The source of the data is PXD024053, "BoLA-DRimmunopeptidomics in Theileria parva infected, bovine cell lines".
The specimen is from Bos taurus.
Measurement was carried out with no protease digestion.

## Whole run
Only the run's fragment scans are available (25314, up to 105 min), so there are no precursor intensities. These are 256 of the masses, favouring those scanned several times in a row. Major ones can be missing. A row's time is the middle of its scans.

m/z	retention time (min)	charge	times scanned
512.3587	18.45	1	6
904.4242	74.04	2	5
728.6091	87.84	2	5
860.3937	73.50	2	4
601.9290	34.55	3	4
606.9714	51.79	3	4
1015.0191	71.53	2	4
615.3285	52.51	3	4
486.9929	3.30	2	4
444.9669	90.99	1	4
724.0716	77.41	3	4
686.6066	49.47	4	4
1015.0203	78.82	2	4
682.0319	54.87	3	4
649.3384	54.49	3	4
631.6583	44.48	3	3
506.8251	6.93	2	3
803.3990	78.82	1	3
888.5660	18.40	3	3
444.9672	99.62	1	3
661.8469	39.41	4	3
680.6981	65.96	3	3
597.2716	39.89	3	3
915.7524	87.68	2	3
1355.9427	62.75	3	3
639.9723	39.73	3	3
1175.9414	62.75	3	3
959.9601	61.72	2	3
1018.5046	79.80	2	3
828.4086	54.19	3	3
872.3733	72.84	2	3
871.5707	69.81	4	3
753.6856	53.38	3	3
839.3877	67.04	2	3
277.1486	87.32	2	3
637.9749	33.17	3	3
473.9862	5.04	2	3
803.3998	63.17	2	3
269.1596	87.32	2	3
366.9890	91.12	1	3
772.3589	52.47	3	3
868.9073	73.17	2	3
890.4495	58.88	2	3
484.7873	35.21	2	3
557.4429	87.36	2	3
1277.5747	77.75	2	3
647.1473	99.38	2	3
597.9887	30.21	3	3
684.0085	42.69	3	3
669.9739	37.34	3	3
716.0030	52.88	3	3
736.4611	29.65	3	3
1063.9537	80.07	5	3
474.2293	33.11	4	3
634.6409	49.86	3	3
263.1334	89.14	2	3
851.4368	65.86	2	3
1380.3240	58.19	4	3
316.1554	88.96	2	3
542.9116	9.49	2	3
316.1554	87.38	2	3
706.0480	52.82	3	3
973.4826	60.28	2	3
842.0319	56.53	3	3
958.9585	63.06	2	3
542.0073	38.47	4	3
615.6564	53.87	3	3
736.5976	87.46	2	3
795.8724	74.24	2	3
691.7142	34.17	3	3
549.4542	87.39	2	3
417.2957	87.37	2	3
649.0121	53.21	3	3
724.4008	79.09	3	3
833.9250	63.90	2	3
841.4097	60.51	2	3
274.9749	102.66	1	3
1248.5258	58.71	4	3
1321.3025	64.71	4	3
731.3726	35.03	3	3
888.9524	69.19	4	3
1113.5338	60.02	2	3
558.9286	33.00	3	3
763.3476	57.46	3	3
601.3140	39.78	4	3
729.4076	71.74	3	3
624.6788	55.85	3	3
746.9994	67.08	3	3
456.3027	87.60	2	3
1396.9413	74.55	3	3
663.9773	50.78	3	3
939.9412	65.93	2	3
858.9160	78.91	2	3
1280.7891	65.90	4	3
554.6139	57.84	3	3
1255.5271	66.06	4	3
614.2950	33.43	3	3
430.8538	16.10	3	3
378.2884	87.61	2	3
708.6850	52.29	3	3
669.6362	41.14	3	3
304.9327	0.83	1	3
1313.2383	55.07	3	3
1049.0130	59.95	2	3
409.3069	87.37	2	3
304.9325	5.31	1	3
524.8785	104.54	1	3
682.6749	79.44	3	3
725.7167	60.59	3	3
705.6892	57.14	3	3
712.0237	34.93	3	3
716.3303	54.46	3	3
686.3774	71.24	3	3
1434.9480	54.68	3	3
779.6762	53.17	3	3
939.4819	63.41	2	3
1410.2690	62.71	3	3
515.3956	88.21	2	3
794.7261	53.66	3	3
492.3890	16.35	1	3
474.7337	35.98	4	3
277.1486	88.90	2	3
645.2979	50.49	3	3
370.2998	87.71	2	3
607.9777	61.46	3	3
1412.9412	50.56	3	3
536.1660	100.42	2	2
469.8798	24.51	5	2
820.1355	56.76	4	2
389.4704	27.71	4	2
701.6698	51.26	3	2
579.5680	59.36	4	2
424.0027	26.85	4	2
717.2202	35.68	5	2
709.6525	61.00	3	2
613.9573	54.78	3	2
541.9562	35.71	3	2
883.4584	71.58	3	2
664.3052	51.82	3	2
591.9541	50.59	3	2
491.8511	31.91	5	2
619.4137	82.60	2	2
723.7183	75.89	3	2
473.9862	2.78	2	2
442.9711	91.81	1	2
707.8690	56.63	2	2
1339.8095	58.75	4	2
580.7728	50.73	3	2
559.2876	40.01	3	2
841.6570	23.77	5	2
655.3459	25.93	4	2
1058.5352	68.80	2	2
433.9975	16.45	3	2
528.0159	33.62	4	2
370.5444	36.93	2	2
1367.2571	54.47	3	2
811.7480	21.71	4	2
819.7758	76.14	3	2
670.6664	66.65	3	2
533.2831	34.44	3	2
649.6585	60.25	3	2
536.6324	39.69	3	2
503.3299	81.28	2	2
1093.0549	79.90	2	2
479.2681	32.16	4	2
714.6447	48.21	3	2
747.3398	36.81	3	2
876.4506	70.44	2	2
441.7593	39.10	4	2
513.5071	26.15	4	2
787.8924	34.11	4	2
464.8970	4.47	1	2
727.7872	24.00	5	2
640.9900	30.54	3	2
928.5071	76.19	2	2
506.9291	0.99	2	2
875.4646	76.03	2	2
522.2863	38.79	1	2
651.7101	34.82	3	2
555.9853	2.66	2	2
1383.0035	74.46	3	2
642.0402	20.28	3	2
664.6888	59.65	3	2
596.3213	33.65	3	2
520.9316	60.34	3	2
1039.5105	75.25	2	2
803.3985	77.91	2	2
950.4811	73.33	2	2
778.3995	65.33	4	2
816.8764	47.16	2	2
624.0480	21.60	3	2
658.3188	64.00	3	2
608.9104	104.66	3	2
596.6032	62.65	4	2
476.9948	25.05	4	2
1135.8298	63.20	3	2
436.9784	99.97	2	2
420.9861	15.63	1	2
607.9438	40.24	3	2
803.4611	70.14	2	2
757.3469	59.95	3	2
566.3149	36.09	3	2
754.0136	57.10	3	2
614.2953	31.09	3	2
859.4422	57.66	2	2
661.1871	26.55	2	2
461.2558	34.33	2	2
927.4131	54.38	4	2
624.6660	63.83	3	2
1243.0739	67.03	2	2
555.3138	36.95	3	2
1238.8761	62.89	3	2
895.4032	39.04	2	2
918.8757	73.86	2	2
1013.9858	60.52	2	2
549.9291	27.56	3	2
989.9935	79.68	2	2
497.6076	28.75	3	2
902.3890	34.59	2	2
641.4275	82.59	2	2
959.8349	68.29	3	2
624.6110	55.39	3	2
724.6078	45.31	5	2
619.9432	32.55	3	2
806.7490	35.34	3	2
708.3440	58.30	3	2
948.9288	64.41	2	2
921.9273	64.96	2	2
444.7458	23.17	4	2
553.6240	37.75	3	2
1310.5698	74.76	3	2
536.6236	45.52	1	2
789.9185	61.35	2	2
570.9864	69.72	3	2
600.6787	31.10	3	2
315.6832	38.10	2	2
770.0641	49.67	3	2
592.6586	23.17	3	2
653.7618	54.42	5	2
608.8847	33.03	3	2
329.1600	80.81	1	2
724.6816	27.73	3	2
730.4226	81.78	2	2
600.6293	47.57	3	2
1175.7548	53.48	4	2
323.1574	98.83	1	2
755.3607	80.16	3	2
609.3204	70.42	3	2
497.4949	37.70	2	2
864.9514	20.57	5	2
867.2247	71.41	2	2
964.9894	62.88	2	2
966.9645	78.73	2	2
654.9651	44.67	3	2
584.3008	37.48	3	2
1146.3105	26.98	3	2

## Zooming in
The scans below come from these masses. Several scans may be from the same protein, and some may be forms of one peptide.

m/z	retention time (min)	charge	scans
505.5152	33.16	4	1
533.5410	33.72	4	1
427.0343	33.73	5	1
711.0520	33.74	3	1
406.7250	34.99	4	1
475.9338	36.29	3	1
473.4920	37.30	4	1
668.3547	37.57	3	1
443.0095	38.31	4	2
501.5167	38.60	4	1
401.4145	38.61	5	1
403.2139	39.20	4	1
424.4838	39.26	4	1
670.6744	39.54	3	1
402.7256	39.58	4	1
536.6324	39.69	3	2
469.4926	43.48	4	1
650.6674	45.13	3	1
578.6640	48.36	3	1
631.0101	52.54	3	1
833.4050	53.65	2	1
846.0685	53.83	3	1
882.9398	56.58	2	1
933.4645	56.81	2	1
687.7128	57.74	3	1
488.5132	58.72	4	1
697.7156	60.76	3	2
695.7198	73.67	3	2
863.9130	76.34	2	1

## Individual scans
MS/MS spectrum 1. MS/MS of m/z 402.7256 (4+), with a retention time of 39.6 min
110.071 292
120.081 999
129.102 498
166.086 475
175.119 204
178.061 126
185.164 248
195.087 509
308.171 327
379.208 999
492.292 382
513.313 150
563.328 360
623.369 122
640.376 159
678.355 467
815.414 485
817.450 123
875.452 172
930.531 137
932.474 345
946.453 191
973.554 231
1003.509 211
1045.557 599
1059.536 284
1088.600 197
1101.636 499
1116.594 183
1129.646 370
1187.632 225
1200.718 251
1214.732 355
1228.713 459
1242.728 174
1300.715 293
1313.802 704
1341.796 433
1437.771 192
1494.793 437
Match: LGHLKIMHDAIGFR, 99%
From: Bis(monoacylglycero)phosphate synthase CLN5 (CLN5, Q1ZYR0)
Assigned peaks:
120.081,F immonium
379.208,y3
1045.557,b9
195.087,int GH
815.414,y7
678.355,y6
1494.793,y13
492.292,y4
563.328,y5
308.171,b3
1300.715,y11
110.071,H immonium
1059.536,y9
1187.632,y10
175.119,y1
1088.600,a10
1437.771,y12
946.453,y8
1116.594,b10
930.531,b8

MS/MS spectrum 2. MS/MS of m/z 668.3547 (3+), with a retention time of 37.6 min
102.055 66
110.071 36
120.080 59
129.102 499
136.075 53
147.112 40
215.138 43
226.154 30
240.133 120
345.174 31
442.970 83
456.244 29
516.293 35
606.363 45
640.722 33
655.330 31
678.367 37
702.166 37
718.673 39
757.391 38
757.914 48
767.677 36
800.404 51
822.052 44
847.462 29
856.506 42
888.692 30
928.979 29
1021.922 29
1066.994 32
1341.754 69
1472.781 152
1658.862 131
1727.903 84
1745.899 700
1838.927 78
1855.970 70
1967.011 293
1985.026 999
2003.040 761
Match: EKSWMLEKDHLMSKIK, 90%
From: Coiled-coil domain containing 77 (CCDC77, A0A3Q1LNM9)
Assigned peaks:
2003.040,p
1745.899,y14
129.102,y1-H2O
1472.781,y12
1658.862,y13
240.133,b2-H2O
1727.903,y14-H2O
1838.927,b15-H2O
1855.970,y15-H2O
1341.754,y11
102.055,a1
606.363,y5
856.506,y7
147.112,y1
110.071,H immonium
345.174,b3
928.979,b15²⁺

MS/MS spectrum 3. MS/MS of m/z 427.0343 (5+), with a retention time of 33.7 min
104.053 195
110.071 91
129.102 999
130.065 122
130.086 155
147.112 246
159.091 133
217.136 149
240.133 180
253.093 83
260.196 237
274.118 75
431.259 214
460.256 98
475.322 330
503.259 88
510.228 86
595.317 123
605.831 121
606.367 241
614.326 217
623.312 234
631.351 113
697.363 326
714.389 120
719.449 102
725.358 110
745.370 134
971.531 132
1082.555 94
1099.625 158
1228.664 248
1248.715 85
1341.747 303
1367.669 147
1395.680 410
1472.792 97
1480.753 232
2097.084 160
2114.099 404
Compared with scan 2, the neutral mass is about 128.09 Da heavier. The peaks in common include that scan's y1, y5, y11 and y12.
Match: KEKSWMLEKDHLMSKIK, 99%
From: Coiled-coil domain containing 77 (CCDC77, A0A3Q1LNM9)
Assigned peaks:
129.102,y1-H2O
475.322,y4
1341.747,y11
1228.664,y10
147.112,y1
606.367,y5
260.196,y2
104.053,M immonium
240.133,b2-H2O
1099.625,y9
130.086,y1-NH3
159.091,W immonium
971.531,y8
605.831,y10-H2O²⁺
719.449,y6
460.256,int LMSK
1472.792,y12
110.071,H immonium
510.228,int EKDH
253.093,int DH
274.118,int SW

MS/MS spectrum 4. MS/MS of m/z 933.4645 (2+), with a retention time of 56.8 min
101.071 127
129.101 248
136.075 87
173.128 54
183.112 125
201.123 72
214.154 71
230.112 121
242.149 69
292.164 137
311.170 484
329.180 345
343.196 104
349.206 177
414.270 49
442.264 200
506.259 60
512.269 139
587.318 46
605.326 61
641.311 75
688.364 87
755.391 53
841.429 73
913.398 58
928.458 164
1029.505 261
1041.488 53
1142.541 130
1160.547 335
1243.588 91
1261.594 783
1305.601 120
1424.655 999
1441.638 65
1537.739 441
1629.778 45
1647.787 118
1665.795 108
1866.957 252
Match: VTQLYTMTSSLEYKTT, 99%
From: CD166 antigen (ALCAM, Q9BH13)
Assigned peaks:
1424.655,y12
1261.594,y11
311.170,b3-H2O
1537.739,y13
329.180,b3
1160.547,y10
1029.505,y9
442.264,b4
349.206,y3
928.458,y8
512.269,y4
292.164,int YK
1142.541,y10-H2O
101.071,Q immonium
183.112,b2-H2O
230.112,int TQ
1647.787,y14-H2O
1665.795,y14
343.196,int TQL
1243.588,y11-H2O
136.075,Y immonium
688.364,b6-H2O
641.311,y5
841.429,y7
201.123,b2
214.154,int QL-CO
242.149,int QL
605.326,b5
506.259,int TQLY
173.128,a2
414.270,a4
587.318,b5-H2O

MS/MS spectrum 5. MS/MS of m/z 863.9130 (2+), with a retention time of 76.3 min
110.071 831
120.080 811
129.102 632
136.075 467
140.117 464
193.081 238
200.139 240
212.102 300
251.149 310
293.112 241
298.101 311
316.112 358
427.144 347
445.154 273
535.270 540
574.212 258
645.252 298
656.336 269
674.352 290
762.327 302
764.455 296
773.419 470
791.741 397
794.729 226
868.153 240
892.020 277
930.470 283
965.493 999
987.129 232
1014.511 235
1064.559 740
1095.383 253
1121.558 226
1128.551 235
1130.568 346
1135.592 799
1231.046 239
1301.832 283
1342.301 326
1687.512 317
Match: EGEEFAVTCLIKDVSS, 90%
From: Mast/stem cell growth factor receptor Kit (KIT, P43481)
Assigned peaks:
965.493,y9
120.080,F immonium
1135.592,y11
1064.559,y10
535.270,y5
316.112,b3
427.144,b4-H2O
298.101,b3-H2O
762.327,b7
645.252,b6-H2O
445.154,b4
574.212,b5-H2O
193.081,y2

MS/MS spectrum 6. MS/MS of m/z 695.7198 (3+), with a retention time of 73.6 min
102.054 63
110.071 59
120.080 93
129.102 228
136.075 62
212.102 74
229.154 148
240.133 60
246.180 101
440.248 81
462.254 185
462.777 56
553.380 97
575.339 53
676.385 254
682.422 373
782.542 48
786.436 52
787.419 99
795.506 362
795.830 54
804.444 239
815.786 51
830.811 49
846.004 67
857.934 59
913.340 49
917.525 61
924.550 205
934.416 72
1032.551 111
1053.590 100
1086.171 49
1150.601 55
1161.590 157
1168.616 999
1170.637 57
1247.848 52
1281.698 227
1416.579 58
Match: VARILELEEDIQTISEKV, 99%
From: Calcium-binding and coiled-coil domain-containing protein 1 (CALCOCO1, Q2KJ21)
Assigned peaks:
1168.616,b10
682.422,b6
795.506,b7
676.385,y6
804.444,y7
1281.698,b11
924.550,b8
462.254,y4
1161.590,y10
229.154,y2-NH3
1032.551,y9
246.180,y2
1053.590,b9
787.419,y7-NH3
553.380,b5
102.054,E immonium
917.525,y8
462.777,b8²⁺
1150.601,b10-H2O
575.339,y5
786.436,y7-H2O

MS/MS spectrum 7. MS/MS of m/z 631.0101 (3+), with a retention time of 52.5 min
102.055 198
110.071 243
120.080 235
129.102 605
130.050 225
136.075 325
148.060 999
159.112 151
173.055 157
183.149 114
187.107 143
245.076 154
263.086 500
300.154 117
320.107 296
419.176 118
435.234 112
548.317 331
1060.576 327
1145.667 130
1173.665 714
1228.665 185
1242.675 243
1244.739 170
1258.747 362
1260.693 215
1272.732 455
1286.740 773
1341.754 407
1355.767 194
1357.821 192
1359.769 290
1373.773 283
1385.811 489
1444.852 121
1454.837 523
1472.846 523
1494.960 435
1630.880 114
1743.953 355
Match: LPSIHPAKSELIVSVGDE, 98%
From: Mast/stem cell growth factor receptor Kit (KIT, P43481)
Assigned peaks:
148.060,y1
1286.740,b12
1173.665,b11
1454.837,b14-H2O
1472.846,b14
263.086,y2
1385.811,b13
1258.747,a12
1743.953,b17
548.317,b5
1060.576,b10
320.107,y3
110.071,H immonium
130.050,y1-H2O
102.055,E immonium
1357.821,a13
173.055,int GD
245.076,y2-H2O
159.112,int VS-CO
187.107,int VS
1145.667,a11
1444.852,a14
419.176,y4
183.149,a2
435.234,int PSIH

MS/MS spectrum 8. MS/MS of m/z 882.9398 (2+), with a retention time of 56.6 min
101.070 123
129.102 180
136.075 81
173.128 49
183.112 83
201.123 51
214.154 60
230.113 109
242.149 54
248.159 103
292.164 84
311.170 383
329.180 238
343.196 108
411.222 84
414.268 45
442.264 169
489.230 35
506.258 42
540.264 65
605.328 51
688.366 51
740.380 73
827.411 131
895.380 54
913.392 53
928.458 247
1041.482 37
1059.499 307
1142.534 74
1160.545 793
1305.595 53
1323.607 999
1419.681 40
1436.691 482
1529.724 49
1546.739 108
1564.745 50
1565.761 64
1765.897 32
Against scan 4, the neutral mass is about 101.05 Da lighter. Recurring here: scan 4's b2, b3, b4 and b5. Shifted by that mass: that scan's y3 to 248.159 (y2 here), y4 to 411.222 (y3 here), y5 to 540.264 (y4 here), y7 to 740.380 (y6 here), y8 to 827.411 (y7 here).
Match: VTQLYTMTSSLEYKT, 99%
From: CD166 antigen (ALCAM, Q9BH13)
Assigned peaks:
1323.607,y11
1160.545,y10
1436.691,y12
311.170,b3-H2O
1059.499,y9
928.458,y8
329.180,b3
442.264,b4
827.411,y7
101.070,Q immonium
230.113,int TQ
343.196,int TQL
1546.739,y13-H2O
248.159,y2
292.164,int YK
411.222,y3
183.112,b2-H2O
136.075,Y immonium
1142.534,y10-H2O
740.380,y6
540.264,y4
1565.761,y13 isotope
214.154,int QL-CO
242.149,int QL
1305.595,y11-H2O
201.123,b2
605.328,b5
688.366,b6-H2O
1564.745,y13
173.128,a2
414.268,a4
506.258,int TQLY
1041.482,y9-H2O

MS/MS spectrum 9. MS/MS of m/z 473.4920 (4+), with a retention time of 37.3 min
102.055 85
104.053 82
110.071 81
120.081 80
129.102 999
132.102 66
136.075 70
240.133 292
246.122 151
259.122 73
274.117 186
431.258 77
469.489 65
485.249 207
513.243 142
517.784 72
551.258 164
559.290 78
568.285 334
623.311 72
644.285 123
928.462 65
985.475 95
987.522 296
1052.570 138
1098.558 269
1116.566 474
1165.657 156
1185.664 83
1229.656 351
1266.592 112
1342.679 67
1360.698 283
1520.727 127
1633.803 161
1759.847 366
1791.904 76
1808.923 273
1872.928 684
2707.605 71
Relative to scan 2, the neutral mass is about 112.10 Da lighter. Shifted by that mass: that scan's y11 to 1229.656 (y10 here), y12 to 1360.698 (y11 here), y14 to 1633.803 (y13 here).
Match: EKSWMLEKDHLM[+15.9949]SKI, 90%
From: Coiled-coil domain containing 77 (CCDC77, A0A3Q1LNM9)
Assigned peaks:
1116.566,y9
1759.847,b14
1229.656,y10
987.522,y8
240.133,b2-H2O
1360.698,y11
1098.558,y9-H2O
274.117,int SW
1633.803,y13
1165.657,y10-CH4SO
246.122,int SW-CO
513.243,b4-H2O
1052.570,y9-CH4SO
644.285,b5-H2O
1266.592,b10-H2O
102.055,a1
104.053,M immonium
110.071,H immonium
1342.679,y11-H2O
132.102,y1

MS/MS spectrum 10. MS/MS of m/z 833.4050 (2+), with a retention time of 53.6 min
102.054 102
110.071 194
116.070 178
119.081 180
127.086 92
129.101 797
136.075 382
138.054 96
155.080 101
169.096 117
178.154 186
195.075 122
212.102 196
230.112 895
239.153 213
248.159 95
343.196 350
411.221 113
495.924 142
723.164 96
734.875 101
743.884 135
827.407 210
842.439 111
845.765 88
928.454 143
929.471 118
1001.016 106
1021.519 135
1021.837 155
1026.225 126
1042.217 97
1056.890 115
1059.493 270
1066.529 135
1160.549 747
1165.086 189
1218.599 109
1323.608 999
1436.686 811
Relative to scan 8, this peptide measures about 99.07 Da lighter. The peaks in common include scan 8's y2, y3, y7, y8, y9, y10, y11 and y12. Shifted by that mass: that scan's b3 to 230.112 (b2 here), b4 to 343.196 (b3 here).
Match: TQLYTMTSSLEYKT, 99%
From: CD166 antigen (ALCAM, Q9BH13)
Assigned peaks:
1323.608,y11
230.112,b2
1436.686,y12
1160.549,y10
136.075,Y immonium
343.196,b3
1059.493,y9
827.407,y7
212.102,b2-H2O
928.454,y8
411.221,y3
102.054,y1-H2O
248.159,y2

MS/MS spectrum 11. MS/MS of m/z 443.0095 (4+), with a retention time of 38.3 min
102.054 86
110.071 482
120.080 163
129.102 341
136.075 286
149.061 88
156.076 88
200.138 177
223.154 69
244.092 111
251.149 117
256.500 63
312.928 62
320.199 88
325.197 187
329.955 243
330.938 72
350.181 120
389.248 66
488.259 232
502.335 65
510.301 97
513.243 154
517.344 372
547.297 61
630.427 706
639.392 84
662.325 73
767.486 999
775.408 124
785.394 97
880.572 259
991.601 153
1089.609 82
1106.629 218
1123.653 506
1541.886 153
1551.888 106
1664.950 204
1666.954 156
Match: NIRYVNELHLTRLK, 99%
From: Mast/stem cell growth factor receptor Kit (KIT, P43481)
Assigned peaks:
767.486,y6
630.427,y5
1123.653,y9
110.071,H immonium
517.344,y4
129.102,y1-H2O
136.075,Y immonium
880.572,y7
1106.629,y9-NH3
200.138,a2
991.601,y8-H2O
1541.886,y12
251.149,int LH
244.092,int NE
102.054,E immonium
223.154,int LH-CO
256.500,y6³⁺
547.297,b4

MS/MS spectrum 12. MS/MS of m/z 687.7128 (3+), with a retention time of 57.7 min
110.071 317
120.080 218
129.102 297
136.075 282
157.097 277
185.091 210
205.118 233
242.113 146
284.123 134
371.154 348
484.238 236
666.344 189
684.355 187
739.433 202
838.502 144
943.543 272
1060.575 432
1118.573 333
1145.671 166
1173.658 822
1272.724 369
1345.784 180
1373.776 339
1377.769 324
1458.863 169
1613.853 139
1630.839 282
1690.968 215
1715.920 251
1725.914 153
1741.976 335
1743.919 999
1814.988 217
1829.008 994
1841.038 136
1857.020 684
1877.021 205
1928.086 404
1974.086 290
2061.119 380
Match: SPGELSLPSIHPAKSELIVS, 99%
From: Mast/stem cell growth factor receptor Kit (KIT, P43481)
Assigned peaks:
1743.919,b17
1829.008,a18
1857.020,b18
2061.119,p
371.154,b4
1118.573,b11
1377.769,y13
110.071,H immonium
1974.086,y19
1630.839,b16
157.097,a2
943.543,y9
1715.920,a17
484.238,b5
205.118,y2
1690.968,y16
185.091,b2
1877.021,y18
666.344,b7-H2O
684.355,b7
1725.914,b17-H2O
242.113,b3
284.123,int PGE

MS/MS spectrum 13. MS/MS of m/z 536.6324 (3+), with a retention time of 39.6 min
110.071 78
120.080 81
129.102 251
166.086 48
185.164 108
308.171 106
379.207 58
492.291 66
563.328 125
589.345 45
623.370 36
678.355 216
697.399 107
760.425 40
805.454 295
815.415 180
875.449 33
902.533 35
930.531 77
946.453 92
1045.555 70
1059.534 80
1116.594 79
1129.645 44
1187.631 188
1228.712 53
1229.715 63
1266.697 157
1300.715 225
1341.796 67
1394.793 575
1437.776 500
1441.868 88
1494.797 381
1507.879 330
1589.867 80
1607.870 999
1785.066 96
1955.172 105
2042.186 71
The same neutral mass as scan 1, at another charge and at about the same time. Recurring here: scan 1's y6, y7, y8, y9, y10, y11, y12 and y13.
Match: LGHLKIMHDAIGFR, 99%
From: Bis(monoacylglycero)phosphate synthase CLN5 (CLN5, Q1ZYR0)
Assigned peaks:
1607.870,p
1437.776,y12
1494.797,y13
1300.715,y11
678.355,y6
1187.631,y10
815.415,y7
563.328,y5
308.171,b3
946.453,y8
120.080,F immonium
1059.534,y9
1116.594,b10
110.071,H immonium
930.531,b8
1045.555,b9
492.291,y4
379.207,y3
902.533,a8

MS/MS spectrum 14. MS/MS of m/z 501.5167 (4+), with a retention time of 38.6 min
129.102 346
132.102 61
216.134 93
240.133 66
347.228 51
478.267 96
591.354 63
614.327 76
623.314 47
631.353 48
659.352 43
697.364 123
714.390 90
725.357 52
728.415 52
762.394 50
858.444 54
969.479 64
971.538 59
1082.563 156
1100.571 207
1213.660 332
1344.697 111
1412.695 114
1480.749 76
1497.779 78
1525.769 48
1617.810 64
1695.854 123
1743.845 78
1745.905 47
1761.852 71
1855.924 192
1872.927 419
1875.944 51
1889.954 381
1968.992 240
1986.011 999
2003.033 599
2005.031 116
Against scan 3, this peptide measures about 128.10 Da lighter. Shifted by that mass: scan 3's y2 to 132.102 (y1 here), y4 to 347.228 (y3 here), y5 to 478.267 (y4 here), y6 to 591.354 (y5 here), y9 to 971.538 (y8 here).
Match: KEKSWMLEKDHLMSKI, 99%
From: Coiled-coil domain containing 77 (CCDC77, A0A3Q1LNM9)
Assigned peaks:
2003.033,p
1213.660,y10
1100.571,y9
1082.563,y9-H2O
1412.695,b11
1344.697,y11
478.267,y4
1743.845,b14
1497.779,a12
240.133,b2-H2O
1617.810,y13
591.354,y5
132.102,y1
971.538,y8
728.415,y6
347.228,y3
1525.769,b12
631.353,a5
1745.905,y14
659.352,b5

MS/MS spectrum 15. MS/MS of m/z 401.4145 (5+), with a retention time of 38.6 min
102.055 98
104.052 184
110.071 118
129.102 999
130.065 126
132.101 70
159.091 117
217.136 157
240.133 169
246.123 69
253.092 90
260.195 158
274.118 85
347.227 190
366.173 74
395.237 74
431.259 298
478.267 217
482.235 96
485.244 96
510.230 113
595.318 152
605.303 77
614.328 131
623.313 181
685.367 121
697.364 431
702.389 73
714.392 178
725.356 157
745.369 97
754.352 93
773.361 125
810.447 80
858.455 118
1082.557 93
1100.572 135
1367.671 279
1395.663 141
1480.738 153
The same neutral mass as scan 14, in a different charge state and at about the same time. Recurring here: that scan's y1, y3, y4 and y9.
Match: KEKSWMLEKDHLMSKI, 90%
From: Coiled-coil domain containing 77 (CCDC77, A0A3Q1LNM9)
Assigned peaks:
478.267,y4
347.227,y3
104.052,M immonium
240.133,b2-H2O
260.195,y2
1395.663,b11-NH3
1100.572,y9
773.361,b6-NH3
110.071,H immonium
159.091,W immonium
510.230,int EKDH
102.055,E immonium
1082.557,y9-H2O
366.173,int DHL
132.101,y1

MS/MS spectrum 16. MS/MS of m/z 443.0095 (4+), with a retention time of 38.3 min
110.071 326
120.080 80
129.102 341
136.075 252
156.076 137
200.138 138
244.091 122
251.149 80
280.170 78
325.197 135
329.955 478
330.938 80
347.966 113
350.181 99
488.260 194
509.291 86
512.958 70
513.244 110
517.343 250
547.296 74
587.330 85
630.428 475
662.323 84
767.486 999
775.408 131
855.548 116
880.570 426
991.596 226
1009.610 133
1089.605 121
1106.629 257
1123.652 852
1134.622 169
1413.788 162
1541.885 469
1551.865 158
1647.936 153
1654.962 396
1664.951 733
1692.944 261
The same precursor as scan 11 and at about the same time. The peaks in common include scan 11's b4, y4, y5, y6, y7, y9 and y12.
Match: NIRYVNELHLTRLK, 99%
From: Mast/stem cell growth factor receptor Kit (KIT, P43481)
Assigned peaks:
767.486,y6
1123.652,y9
630.428,y5
1541.885,y12
880.570,y7
1654.962,y13
129.102,y1-H2O
110.071,H immonium
1106.629,y9-NH3
136.075,Y immonium
517.343,y4
991.596,y8-H2O
200.138,a2
1009.610,y8
244.091,int NE
251.149,int LH
547.296,b4

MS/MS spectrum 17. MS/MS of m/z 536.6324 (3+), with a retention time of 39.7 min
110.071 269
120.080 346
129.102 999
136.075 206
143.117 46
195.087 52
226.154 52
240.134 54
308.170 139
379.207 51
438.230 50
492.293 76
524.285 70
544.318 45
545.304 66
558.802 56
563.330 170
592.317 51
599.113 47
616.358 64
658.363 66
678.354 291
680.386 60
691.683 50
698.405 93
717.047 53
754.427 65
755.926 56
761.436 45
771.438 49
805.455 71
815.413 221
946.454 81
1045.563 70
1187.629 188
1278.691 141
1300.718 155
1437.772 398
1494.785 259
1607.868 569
Same precursor as scan 13 and at about the same time. The peaks in common include scan 13's y5, y6, y7, y8, y10, y11, y12 and y13.
Match: LGHLKIMHDAIGFR, 99%
From: Bis(monoacylglycero)phosphate synthase CLN5 (CLN5, Q1ZYR0)
Assigned peaks:
1437.772,y12
120.080,F immonium
678.354,y6
110.071,H immonium
1494.785,y13
815.413,y7
1187.629,y10
563.330,y5
1300.718,y11
308.170,b3
946.454,y8
492.293,y4
1045.563,b9
558.802,b10²⁺
195.087,int GH
379.207,y3
143.117,a2

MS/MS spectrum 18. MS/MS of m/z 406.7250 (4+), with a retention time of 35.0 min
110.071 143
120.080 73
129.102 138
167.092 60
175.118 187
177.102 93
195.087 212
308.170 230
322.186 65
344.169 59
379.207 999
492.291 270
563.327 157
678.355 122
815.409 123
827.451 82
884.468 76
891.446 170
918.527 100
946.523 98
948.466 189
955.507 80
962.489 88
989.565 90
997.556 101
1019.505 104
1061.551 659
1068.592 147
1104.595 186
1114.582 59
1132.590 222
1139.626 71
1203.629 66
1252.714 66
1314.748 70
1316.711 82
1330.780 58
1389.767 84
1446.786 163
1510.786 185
Against scan 13, this peptide measures about 16.00 Da heavier. The peaks in common include scan 13's b3, y3, y4, y5, y6 and y7. Moved by the same mass: that scan's b8 to 946.523, b9 to 1061.551, b10 to 1132.590, y10 to 1203.629, y11 to 1316.711.
Match: LGHLKIM[+15.9949]HDAIGFR, 99%
From: Bis(monoacylglycero)phosphate synthase CLN5 (CLN5, Q1ZYR0)
Assigned peaks:
379.207,y3
1061.551,b9
492.291,y4
308.170,b3
1132.590,b10
195.087,int GH
175.118,y1
1104.595,a10
1510.786,y13
1446.786,y13-CH4SO
563.327,y5
1068.592,b10-CH4SO
110.071,H immonium
815.409,y7
678.355,y6
997.556,b9-CH4SO
918.527,a8
946.523,b8
1389.767,y12-CH4SO
1316.711,y11
120.080,F immonium
1139.626,y10-CH4SO
1203.629,y10
1252.714,y11-CH4SO
322.186,y2
167.092,int GH-CO
1114.582,b10-H2O

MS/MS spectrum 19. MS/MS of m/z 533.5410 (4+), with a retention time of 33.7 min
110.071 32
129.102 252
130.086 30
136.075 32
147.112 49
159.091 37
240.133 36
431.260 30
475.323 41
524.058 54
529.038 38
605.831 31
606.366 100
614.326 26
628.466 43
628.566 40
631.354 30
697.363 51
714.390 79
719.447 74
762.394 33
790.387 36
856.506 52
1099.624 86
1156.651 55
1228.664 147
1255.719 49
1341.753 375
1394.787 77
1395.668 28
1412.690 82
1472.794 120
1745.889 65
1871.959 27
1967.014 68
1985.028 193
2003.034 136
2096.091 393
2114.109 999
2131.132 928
Same neutral mass as scan 3, at another charge and at about the same time. Recurring here: scan 3's y1, y4, y5, y6, y9, y10, y11 and y12.
Match: KEKSWMLEKDHLMSKIK, 99%
From: Coiled-coil domain containing 77 (CCDC77, A0A3Q1LNM9)
Assigned peaks:
2131.132,p
1341.753,y11
129.102,y1-H2O
1985.028,b16
1228.664,y10
2003.034,y16
1472.794,y12
606.366,y5
1099.624,y9
1412.690,b11
719.447,y6
1967.014,b16-H2O
1745.889,y14
856.506,y7
147.112,y1
475.323,y4
529.038,p-H2O⁴⁺
159.091,W immonium
240.133,b2-H2O
790.387,b6
762.394,a6
110.071,H immonium
605.831,y10-H2O²⁺
130.086,y1-NH3
1395.668,b11-NH3
1871.959,b15

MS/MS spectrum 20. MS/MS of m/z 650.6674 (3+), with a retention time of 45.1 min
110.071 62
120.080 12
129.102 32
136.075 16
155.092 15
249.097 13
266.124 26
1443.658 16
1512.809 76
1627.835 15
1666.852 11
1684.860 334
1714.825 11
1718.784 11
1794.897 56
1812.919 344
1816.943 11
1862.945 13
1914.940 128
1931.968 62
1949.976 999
Match: HQGDFSYLRQERLTIS, 90%
From: Mast/stem cell growth factor receptor Kit (KIT, P43481)
Assigned peaks:
1949.976,p
1812.919,y15
1684.860,y14
1512.809,y12
110.071,H immonium
1794.897,y15-H2O
266.124,b2
136.075,Y immonium
1627.835,y13
249.097,b2-NH3
120.080,F immonium
1714.825,b14-NH3
1666.852,y14-H2O

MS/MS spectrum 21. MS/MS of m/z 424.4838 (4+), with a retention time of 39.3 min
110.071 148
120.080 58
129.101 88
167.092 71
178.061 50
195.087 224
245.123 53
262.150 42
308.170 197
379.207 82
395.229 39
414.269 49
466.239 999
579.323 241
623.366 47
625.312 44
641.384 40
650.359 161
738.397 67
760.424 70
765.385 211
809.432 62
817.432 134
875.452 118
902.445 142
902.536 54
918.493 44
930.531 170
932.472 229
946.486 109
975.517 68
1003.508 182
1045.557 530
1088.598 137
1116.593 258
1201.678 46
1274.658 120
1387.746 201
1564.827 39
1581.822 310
Against scan 13, the neutral mass is about 87.03 Da heavier. Recurring here: scan 13's b3, b8, b9 and b10. Shifted by that mass: that scan's y3 to 466.239 (y4 here), y4 to 579.323 (y5 here), y5 to 650.359 (y6 here), y6 to 765.385 (y7 here), y7 to 902.445 (y8 here).
Match: LGHLKIMHDAIGFRS, 99%
From: Bis(monoacylglycero)phosphate synthase CLN5 (CLN5, Q1ZYR0)
Assigned peaks:
466.239,y4
1045.557,b9
1581.822,y14
1116.593,b10
579.323,y5
195.087,int GH
765.385,y7
1387.746,y12
308.170,b3
930.531,b8
650.359,y6
110.071,H immonium
902.445,y8
1088.598,a10
1274.658,y11
167.092,int GH-CO
120.080,F immonium
902.536,a8
245.123,y2-NH3
262.150,y2

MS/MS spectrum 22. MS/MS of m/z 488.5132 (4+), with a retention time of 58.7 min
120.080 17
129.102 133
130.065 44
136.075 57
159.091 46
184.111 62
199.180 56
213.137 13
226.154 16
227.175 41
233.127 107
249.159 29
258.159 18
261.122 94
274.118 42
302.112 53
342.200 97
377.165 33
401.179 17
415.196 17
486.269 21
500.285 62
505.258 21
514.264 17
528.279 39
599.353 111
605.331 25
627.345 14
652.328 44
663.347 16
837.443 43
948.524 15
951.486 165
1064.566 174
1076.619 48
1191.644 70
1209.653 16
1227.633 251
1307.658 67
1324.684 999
Match: ILDWVPYINGKFKKDD, 99%
From: Cytochrome b-c1 complex subunit 10 (UQCR11, P07552)
Assigned peaks:
1324.684,y11
1227.633,y10
1064.566,y9
951.486,y8
599.353,a5
233.127,int PY-CO
342.200,b3
261.122,int PY
1307.658,y11-NH3
500.285,a4
136.075,Y immonium
199.180,a2
302.112,int DW
159.091,W immonium
652.328,y5
837.443,y7
274.118,int DW-CO
227.175,b2
528.279,b4
377.165,y3
505.258,y4
415.196,int LDW
514.264,int LDWV
120.080,F immonium
401.179,int DWV
627.345,b5

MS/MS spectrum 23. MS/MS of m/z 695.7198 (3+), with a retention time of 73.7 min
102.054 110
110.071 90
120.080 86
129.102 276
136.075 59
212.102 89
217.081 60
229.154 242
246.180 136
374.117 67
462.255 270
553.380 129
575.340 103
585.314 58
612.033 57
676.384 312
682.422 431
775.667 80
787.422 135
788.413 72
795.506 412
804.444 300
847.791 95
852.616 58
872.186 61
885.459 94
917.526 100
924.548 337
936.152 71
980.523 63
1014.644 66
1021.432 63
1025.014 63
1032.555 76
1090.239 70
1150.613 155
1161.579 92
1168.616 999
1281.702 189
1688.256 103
Same precursor as scan 6 and at about the same time. Shared peaks include scan 6's b11, y2, y4, y5, y6, y7, y8 and y9.
Match: VARILELEEDIQTISEKV, 99%
From: Calcium-binding and coiled-coil domain-containing protein 1 (CALCOCO1, Q2KJ21)
Assigned peaks:
1168.616,b10
682.422,b6
795.506,b7
924.548,b8
676.384,y6
804.444,y7
462.255,y4
229.154,y2-NH3
1281.702,b11
1150.613,b10-H2O
246.180,y2
787.422,y7-NH3
553.380,b5
102.054,E immonium
575.340,y5
917.526,y8
1032.555,y9
374.117,int EED
217.081,int SE

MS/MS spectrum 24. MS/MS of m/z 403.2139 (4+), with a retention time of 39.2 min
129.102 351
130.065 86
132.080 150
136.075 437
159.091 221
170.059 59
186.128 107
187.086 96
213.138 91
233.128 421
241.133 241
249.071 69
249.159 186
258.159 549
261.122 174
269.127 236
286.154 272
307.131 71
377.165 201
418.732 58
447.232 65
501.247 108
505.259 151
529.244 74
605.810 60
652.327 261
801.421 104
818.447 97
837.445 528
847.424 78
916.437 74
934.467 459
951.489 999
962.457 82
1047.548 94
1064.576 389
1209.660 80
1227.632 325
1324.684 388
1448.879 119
Against scan 22, the neutral mass is about 341.20 Da lighter. Shared peaks include that scan's y3, y4, y5, y7, y8, y9, y10 and y11. Shifted by that mass: that scan's b5 to 286.154 (b2 here).
Match: WVPYINGKFKKDD, 99%
From: Cytochrome b-c1 complex subunit 10 (UQCR11, P07552)
Assigned peaks:
951.489,y8
258.159,a2
837.445,y7
934.467,y8-NH3
136.075,Y immonium
233.128,int PY-CO
1064.576,y9
1324.684,y11
1227.632,y10
286.154,b2
652.327,y5
159.091,W immonium
377.165,y3
261.122,int PY
505.259,y4
1047.548,y9-NH3
249.071,y2
447.232,int NGKF
605.810,y10-NH3²⁺

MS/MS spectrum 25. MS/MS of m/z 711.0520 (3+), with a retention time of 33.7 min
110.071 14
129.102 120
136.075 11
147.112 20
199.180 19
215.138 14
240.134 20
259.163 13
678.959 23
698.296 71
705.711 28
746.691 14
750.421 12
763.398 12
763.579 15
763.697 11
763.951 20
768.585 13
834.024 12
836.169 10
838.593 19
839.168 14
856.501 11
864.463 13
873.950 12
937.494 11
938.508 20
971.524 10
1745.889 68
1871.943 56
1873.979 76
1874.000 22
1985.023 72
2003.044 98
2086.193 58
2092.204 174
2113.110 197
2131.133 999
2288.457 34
The same neutral mass as scan 19, in a different charge state and at about the same time. Recurring here: that scan's b15, b16, y1, y7, y14 and y16.
Match: KEKSWMLEKDHLMSKIK, 99%
From: Coiled-coil domain containing 77 (CCDC77, A0A3Q1LNM9)
Assigned peaks:
2131.133,p
129.102,y1-H2O
2003.044,y16
1985.023,b16
1745.889,y14
1871.943,b15
1874.000,y15
240.134,b2-H2O
147.112,y1
110.071,H immonium
864.463,y14-H2O²⁺
763.398,b12²⁺
937.494,y15²⁺
856.501,y7
971.524,y8

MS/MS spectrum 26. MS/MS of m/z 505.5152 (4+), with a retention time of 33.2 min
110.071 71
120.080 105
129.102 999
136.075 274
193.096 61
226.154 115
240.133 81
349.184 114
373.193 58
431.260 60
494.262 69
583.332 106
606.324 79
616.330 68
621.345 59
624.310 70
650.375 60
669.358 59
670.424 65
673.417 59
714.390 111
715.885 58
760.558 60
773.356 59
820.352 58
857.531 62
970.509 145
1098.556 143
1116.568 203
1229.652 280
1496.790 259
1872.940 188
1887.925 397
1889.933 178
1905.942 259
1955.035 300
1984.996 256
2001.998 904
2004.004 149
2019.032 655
Compared with scan 14, the neutral mass is about 15.99 Da heavier. Shifted by that mass: that scan's y4 to 494.262, y9 to 1116.568, y10 to 1229.652.
Match: KEKSWMLEKDHLM[+15.9949]SKI, 90%
From: Coiled-coil domain containing 77 (CCDC77, A0A3Q1LNM9)
Assigned peaks:
2019.032,p
1887.925,b15
1229.652,y10
1116.568,y9
1872.940,y15-H2O
970.509,y8-NH3
1098.556,y9-H2O
240.133,b2-H2O
606.324,y10-H2O²⁺
110.071,H immonium
494.262,y4
773.356,b6-NH3

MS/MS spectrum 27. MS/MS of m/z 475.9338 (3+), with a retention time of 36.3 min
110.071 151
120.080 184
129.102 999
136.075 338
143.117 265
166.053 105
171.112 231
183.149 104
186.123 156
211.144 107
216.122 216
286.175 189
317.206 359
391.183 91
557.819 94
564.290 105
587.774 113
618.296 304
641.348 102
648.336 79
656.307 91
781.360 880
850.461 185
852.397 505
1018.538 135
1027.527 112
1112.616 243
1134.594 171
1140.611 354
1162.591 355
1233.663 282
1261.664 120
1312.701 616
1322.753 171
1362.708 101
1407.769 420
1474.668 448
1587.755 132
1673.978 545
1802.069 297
Match: IGKFDLSKNHPLG, 60%
From: Fatty acid synthase (FASN, Q71SP7), if the peptide is right
Assigned peaks:
1312.701,y12
1140.611,b10
143.117,a2
1112.616,a10
171.112,b2
286.175,y3
120.080,F immonium
110.071,H immonium
564.290,y10²⁺

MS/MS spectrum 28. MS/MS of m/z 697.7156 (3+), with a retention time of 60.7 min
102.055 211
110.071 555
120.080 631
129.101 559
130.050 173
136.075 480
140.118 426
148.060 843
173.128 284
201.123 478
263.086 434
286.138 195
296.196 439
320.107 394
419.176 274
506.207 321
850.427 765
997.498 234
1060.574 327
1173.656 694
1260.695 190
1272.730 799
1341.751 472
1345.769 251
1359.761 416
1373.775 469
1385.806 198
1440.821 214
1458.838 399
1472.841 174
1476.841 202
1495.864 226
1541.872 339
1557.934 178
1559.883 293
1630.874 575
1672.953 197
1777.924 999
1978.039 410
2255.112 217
Compared with scan 7, the neutral mass is about 200.12 Da heavier. Shared peaks include scan 7's y1, y2, y3 and y4. Shifted by that mass: that scan's b10 to 1260.695 (b12 here), b11 to 1373.775 (b13 here), b14 to 1672.953 (b16 here).
Match: LSLPSIHPAKSELIVSVGDE, 99%
From: Mast/stem cell growth factor receptor Kit (KIT, P43481)
Assigned peaks:
1777.924,y17
148.060,y1
110.071,H immonium
201.123,b2
1373.775,b13
296.196,b3-H2O
263.086,y2
1978.039,y19
320.107,y3
506.207,y5
173.128,a2
419.176,y4
1345.769,a13
102.055,E immonium
1672.953,b16
1260.695,b12
130.050,y1-H2O

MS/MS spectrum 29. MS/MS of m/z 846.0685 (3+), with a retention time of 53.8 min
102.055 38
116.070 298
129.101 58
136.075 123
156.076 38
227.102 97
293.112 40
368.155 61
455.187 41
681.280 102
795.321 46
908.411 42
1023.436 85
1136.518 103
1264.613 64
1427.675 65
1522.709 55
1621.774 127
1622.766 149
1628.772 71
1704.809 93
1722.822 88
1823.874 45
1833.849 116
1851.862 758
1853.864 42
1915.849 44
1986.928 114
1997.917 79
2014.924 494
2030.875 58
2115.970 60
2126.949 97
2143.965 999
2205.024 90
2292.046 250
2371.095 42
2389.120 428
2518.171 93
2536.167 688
Match: FPSGSSSSSATIYKIDINPESPDH, 99%
From: Fatty acid synthase (FASN, Q71SP7)
Assigned peaks:
2536.167,p
2389.120,y23
2292.046,y22
136.075,Y immonium
1136.518,y10
681.280,y6
2205.024,y21
1023.436,y9
1628.772,b16
1427.675,y12
1264.613,y11
368.155,y3
795.321,y7
908.411,y8
2371.095,y23-H2O
455.187,y4
156.076,y1
102.055,E immonium

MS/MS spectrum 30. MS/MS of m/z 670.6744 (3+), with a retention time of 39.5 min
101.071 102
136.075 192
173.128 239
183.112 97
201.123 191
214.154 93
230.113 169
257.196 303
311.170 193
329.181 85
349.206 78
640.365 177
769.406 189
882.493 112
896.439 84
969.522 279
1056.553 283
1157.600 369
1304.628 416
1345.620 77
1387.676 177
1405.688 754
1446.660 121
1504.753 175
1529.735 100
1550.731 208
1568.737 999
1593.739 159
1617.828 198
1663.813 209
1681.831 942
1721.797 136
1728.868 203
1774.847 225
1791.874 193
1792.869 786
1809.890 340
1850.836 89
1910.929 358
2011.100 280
Relative to scan 4, the neutral mass is about 144.09 Da heavier. Recurring here: scan 4's b2 and b3. Shifted by that mass: scan 4's y10 to 1304.628 (y11 here), y11 to 1405.688 (y12 here), y12 to 1568.737 (y13 here), y13 to 1681.831 (y14 here), y14 to 1809.890 (y15 here).
Match: VTQLYTM[+15.9949]TSSLEYKTTK, 99%
From: CD166 antigen (ALCAM, Q9BH13)
Assigned peaks:
1568.737,y13
1681.831,y14
1792.869,y15-NH3
1405.688,y12
1304.628,y11
1157.600,y10
1910.929,y16
1809.890,y15
1056.553,y9
969.522,y8
173.128,a2
1663.813,y14-H2O
1550.731,y13-H2O
1617.828,y14-CH4SO
311.170,b3-H2O
1791.874,y15-H2O
136.075,Y immonium
201.123,b2
769.406,y6
640.365,y5
1387.676,y12-H2O
1504.753,y13-CH4SO
230.113,int TQ
882.493,y7
101.071,Q immonium
183.112,b2-H2O
329.181,b3
896.439,y15-H2O²⁺
349.206,y3

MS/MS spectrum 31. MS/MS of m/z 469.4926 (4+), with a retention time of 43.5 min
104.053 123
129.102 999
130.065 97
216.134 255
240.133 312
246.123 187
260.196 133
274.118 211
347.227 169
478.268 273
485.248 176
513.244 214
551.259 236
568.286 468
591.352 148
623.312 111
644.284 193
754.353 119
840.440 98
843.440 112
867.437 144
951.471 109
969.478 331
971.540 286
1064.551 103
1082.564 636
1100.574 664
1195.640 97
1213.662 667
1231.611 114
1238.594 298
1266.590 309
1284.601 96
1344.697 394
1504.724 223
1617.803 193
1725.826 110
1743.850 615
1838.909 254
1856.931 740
Against scan 9, this peptide measures about 16.00 Da lighter. Shifted by that mass: that scan's b14 to 1743.850, y8 to 971.540, y9 to 1100.574, y10 to 1213.662, y11 to 1344.697.
Match: EKSWMLEKDHLMSKI, 99%
From: Coiled-coil domain containing 77 (CCDC77, A0A3Q1LNM9)
Assigned peaks:
1213.662,y10
1100.574,y9
1082.564,y9-H2O
1743.850,b14
1344.697,y11
240.133,b2-H2O
1266.590,b10-H2O
971.540,y8
478.268,y4
216.134,int KS
513.244,b4-H2O
274.118,int SW
644.284,b5-H2O
1617.803,y13
246.123,int SW-CO
347.227,y3
591.352,y5
260.196,y2
104.053,M immonium
843.440,y7
1725.826,b14-H2O
1195.640,y10-H2O
1284.601,b10

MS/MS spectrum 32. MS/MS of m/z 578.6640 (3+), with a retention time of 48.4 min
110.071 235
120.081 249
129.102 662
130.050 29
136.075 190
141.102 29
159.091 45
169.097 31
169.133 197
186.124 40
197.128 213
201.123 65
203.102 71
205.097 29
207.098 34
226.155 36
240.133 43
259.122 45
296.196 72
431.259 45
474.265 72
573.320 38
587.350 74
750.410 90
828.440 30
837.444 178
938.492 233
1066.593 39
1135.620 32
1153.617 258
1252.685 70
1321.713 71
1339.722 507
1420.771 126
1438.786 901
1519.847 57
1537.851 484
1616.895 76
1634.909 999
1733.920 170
Match: VPVVSVSKTSYLLREG, 99%
From: Mast/stem cell growth factor receptor Kit (KIT, P43481)
Assigned peaks:
1634.909,y15
1438.786,y13
1339.722,y12
1537.851,y14
1153.617,y10
938.492,y8
197.128,b2
169.133,a2
136.075,Y immonium
837.444,y7
1420.771,y13-H2O
750.410,y6
1616.895,y15-H2O
587.350,y5
296.196,b3
474.265,y4
1321.713,y12-H2O
1252.685,y11
1519.847,y14-H2O
1066.593,y9

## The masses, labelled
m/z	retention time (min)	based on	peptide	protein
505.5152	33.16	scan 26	KEKSWMLEKDHLM[+15.9949]SKI	CCDC77
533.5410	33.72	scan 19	KEKSWMLEKDHLMSKIK	CCDC77
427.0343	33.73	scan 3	KEKSWMLEKDHLMSKIK	CCDC77
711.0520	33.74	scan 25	KEKSWMLEKDHLMSKIK	CCDC77
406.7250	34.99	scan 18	LGHLKIM[+15.9949]HDAIGFR	CLN5
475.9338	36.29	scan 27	IGKFDLSKNHPLG (uncertain)	FASN, if the peptide is right
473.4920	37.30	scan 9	EKSWMLEKDHLM[+15.9949]SKI	CCDC77
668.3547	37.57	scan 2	EKSWMLEKDHLMSKIK	CCDC77
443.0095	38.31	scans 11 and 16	NIRYVNELHLTRLK	KIT
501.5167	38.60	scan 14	KEKSWMLEKDHLMSKI	CCDC77
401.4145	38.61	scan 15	KEKSWMLEKDHLMSKI	CCDC77
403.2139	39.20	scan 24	WVPYINGKFKKDD	UQCR11
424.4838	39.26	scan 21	LGHLKIMHDAIGFRS	CLN5
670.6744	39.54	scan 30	VTQLYTM[+15.9949]TSSLEYKTTK	ALCAM
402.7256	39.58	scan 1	LGHLKIMHDAIGFR	CLN5
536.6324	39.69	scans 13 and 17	LGHLKIMHDAIGFR	CLN5
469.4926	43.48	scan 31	EKSWMLEKDHLMSKI	CCDC77
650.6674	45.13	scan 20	HQGDFSYLRQERLTIS	KIT
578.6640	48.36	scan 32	VPVVSVSKTSYLLREG	KIT
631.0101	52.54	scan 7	LPSIHPAKSELIVSVGDE	KIT
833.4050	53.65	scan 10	TQLYTMTSSLEYKT	ALCAM
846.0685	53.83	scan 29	FPSGSSSSSATIYKIDINPESPDH	FASN
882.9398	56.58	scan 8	VTQLYTMTSSLEYKT	ALCAM
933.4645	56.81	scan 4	VTQLYTMTSSLEYKTT	ALCAM
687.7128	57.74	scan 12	SPGELSLPSIHPAKSELIVS	KIT
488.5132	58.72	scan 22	ILDWVPYINGKFKKDD	UQCR11
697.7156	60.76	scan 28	LSLPSIHPAKSELIVSVGDE	KIT
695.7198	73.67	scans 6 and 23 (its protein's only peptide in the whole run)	VARILELEEDIQTISEKV	CALCOCO1 (rests on one peptide)
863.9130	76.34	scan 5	EGEEFAVTCLIKDVSS	KIT

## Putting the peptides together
- Scans 1, 13, 17, 18 and 21: 2 peptides of Bis(monoacylglycero)phosphate synthase CLN5 (CLN5, Q1ZYR0). These scans cover residues 109-123 of its 358 residues.
- Scans 2, 3, 9, 14, 15, 19, 25, 26 and 31: 4 peptides of Coiled-coil domain containing 77 (CCDC77, A0A3Q1LNM9). These scans cover residues 328-344 of its 516 residues.
- Scans 4, 8, 10 and 30: 4 peptides of CD166 antigen (ALCAM, Q9BH13). These scans cover residues 195-211 of its 583 residues.
- Scans 5, 7, 11, 12, 16, 20, 28 and 32: 7 peptides of Mast/stem cell growth factor receptor Kit (KIT, P43481). These scans cover residues 30-53, 211-240, 264-279 and 371-384 of its 977 residues.
- Scans 22 and 24: 2 peptides of Cytochrome b-c1 complex subunit 10 (UQCR11, P07552). These scans cover residues 41-56 of its 56 residues.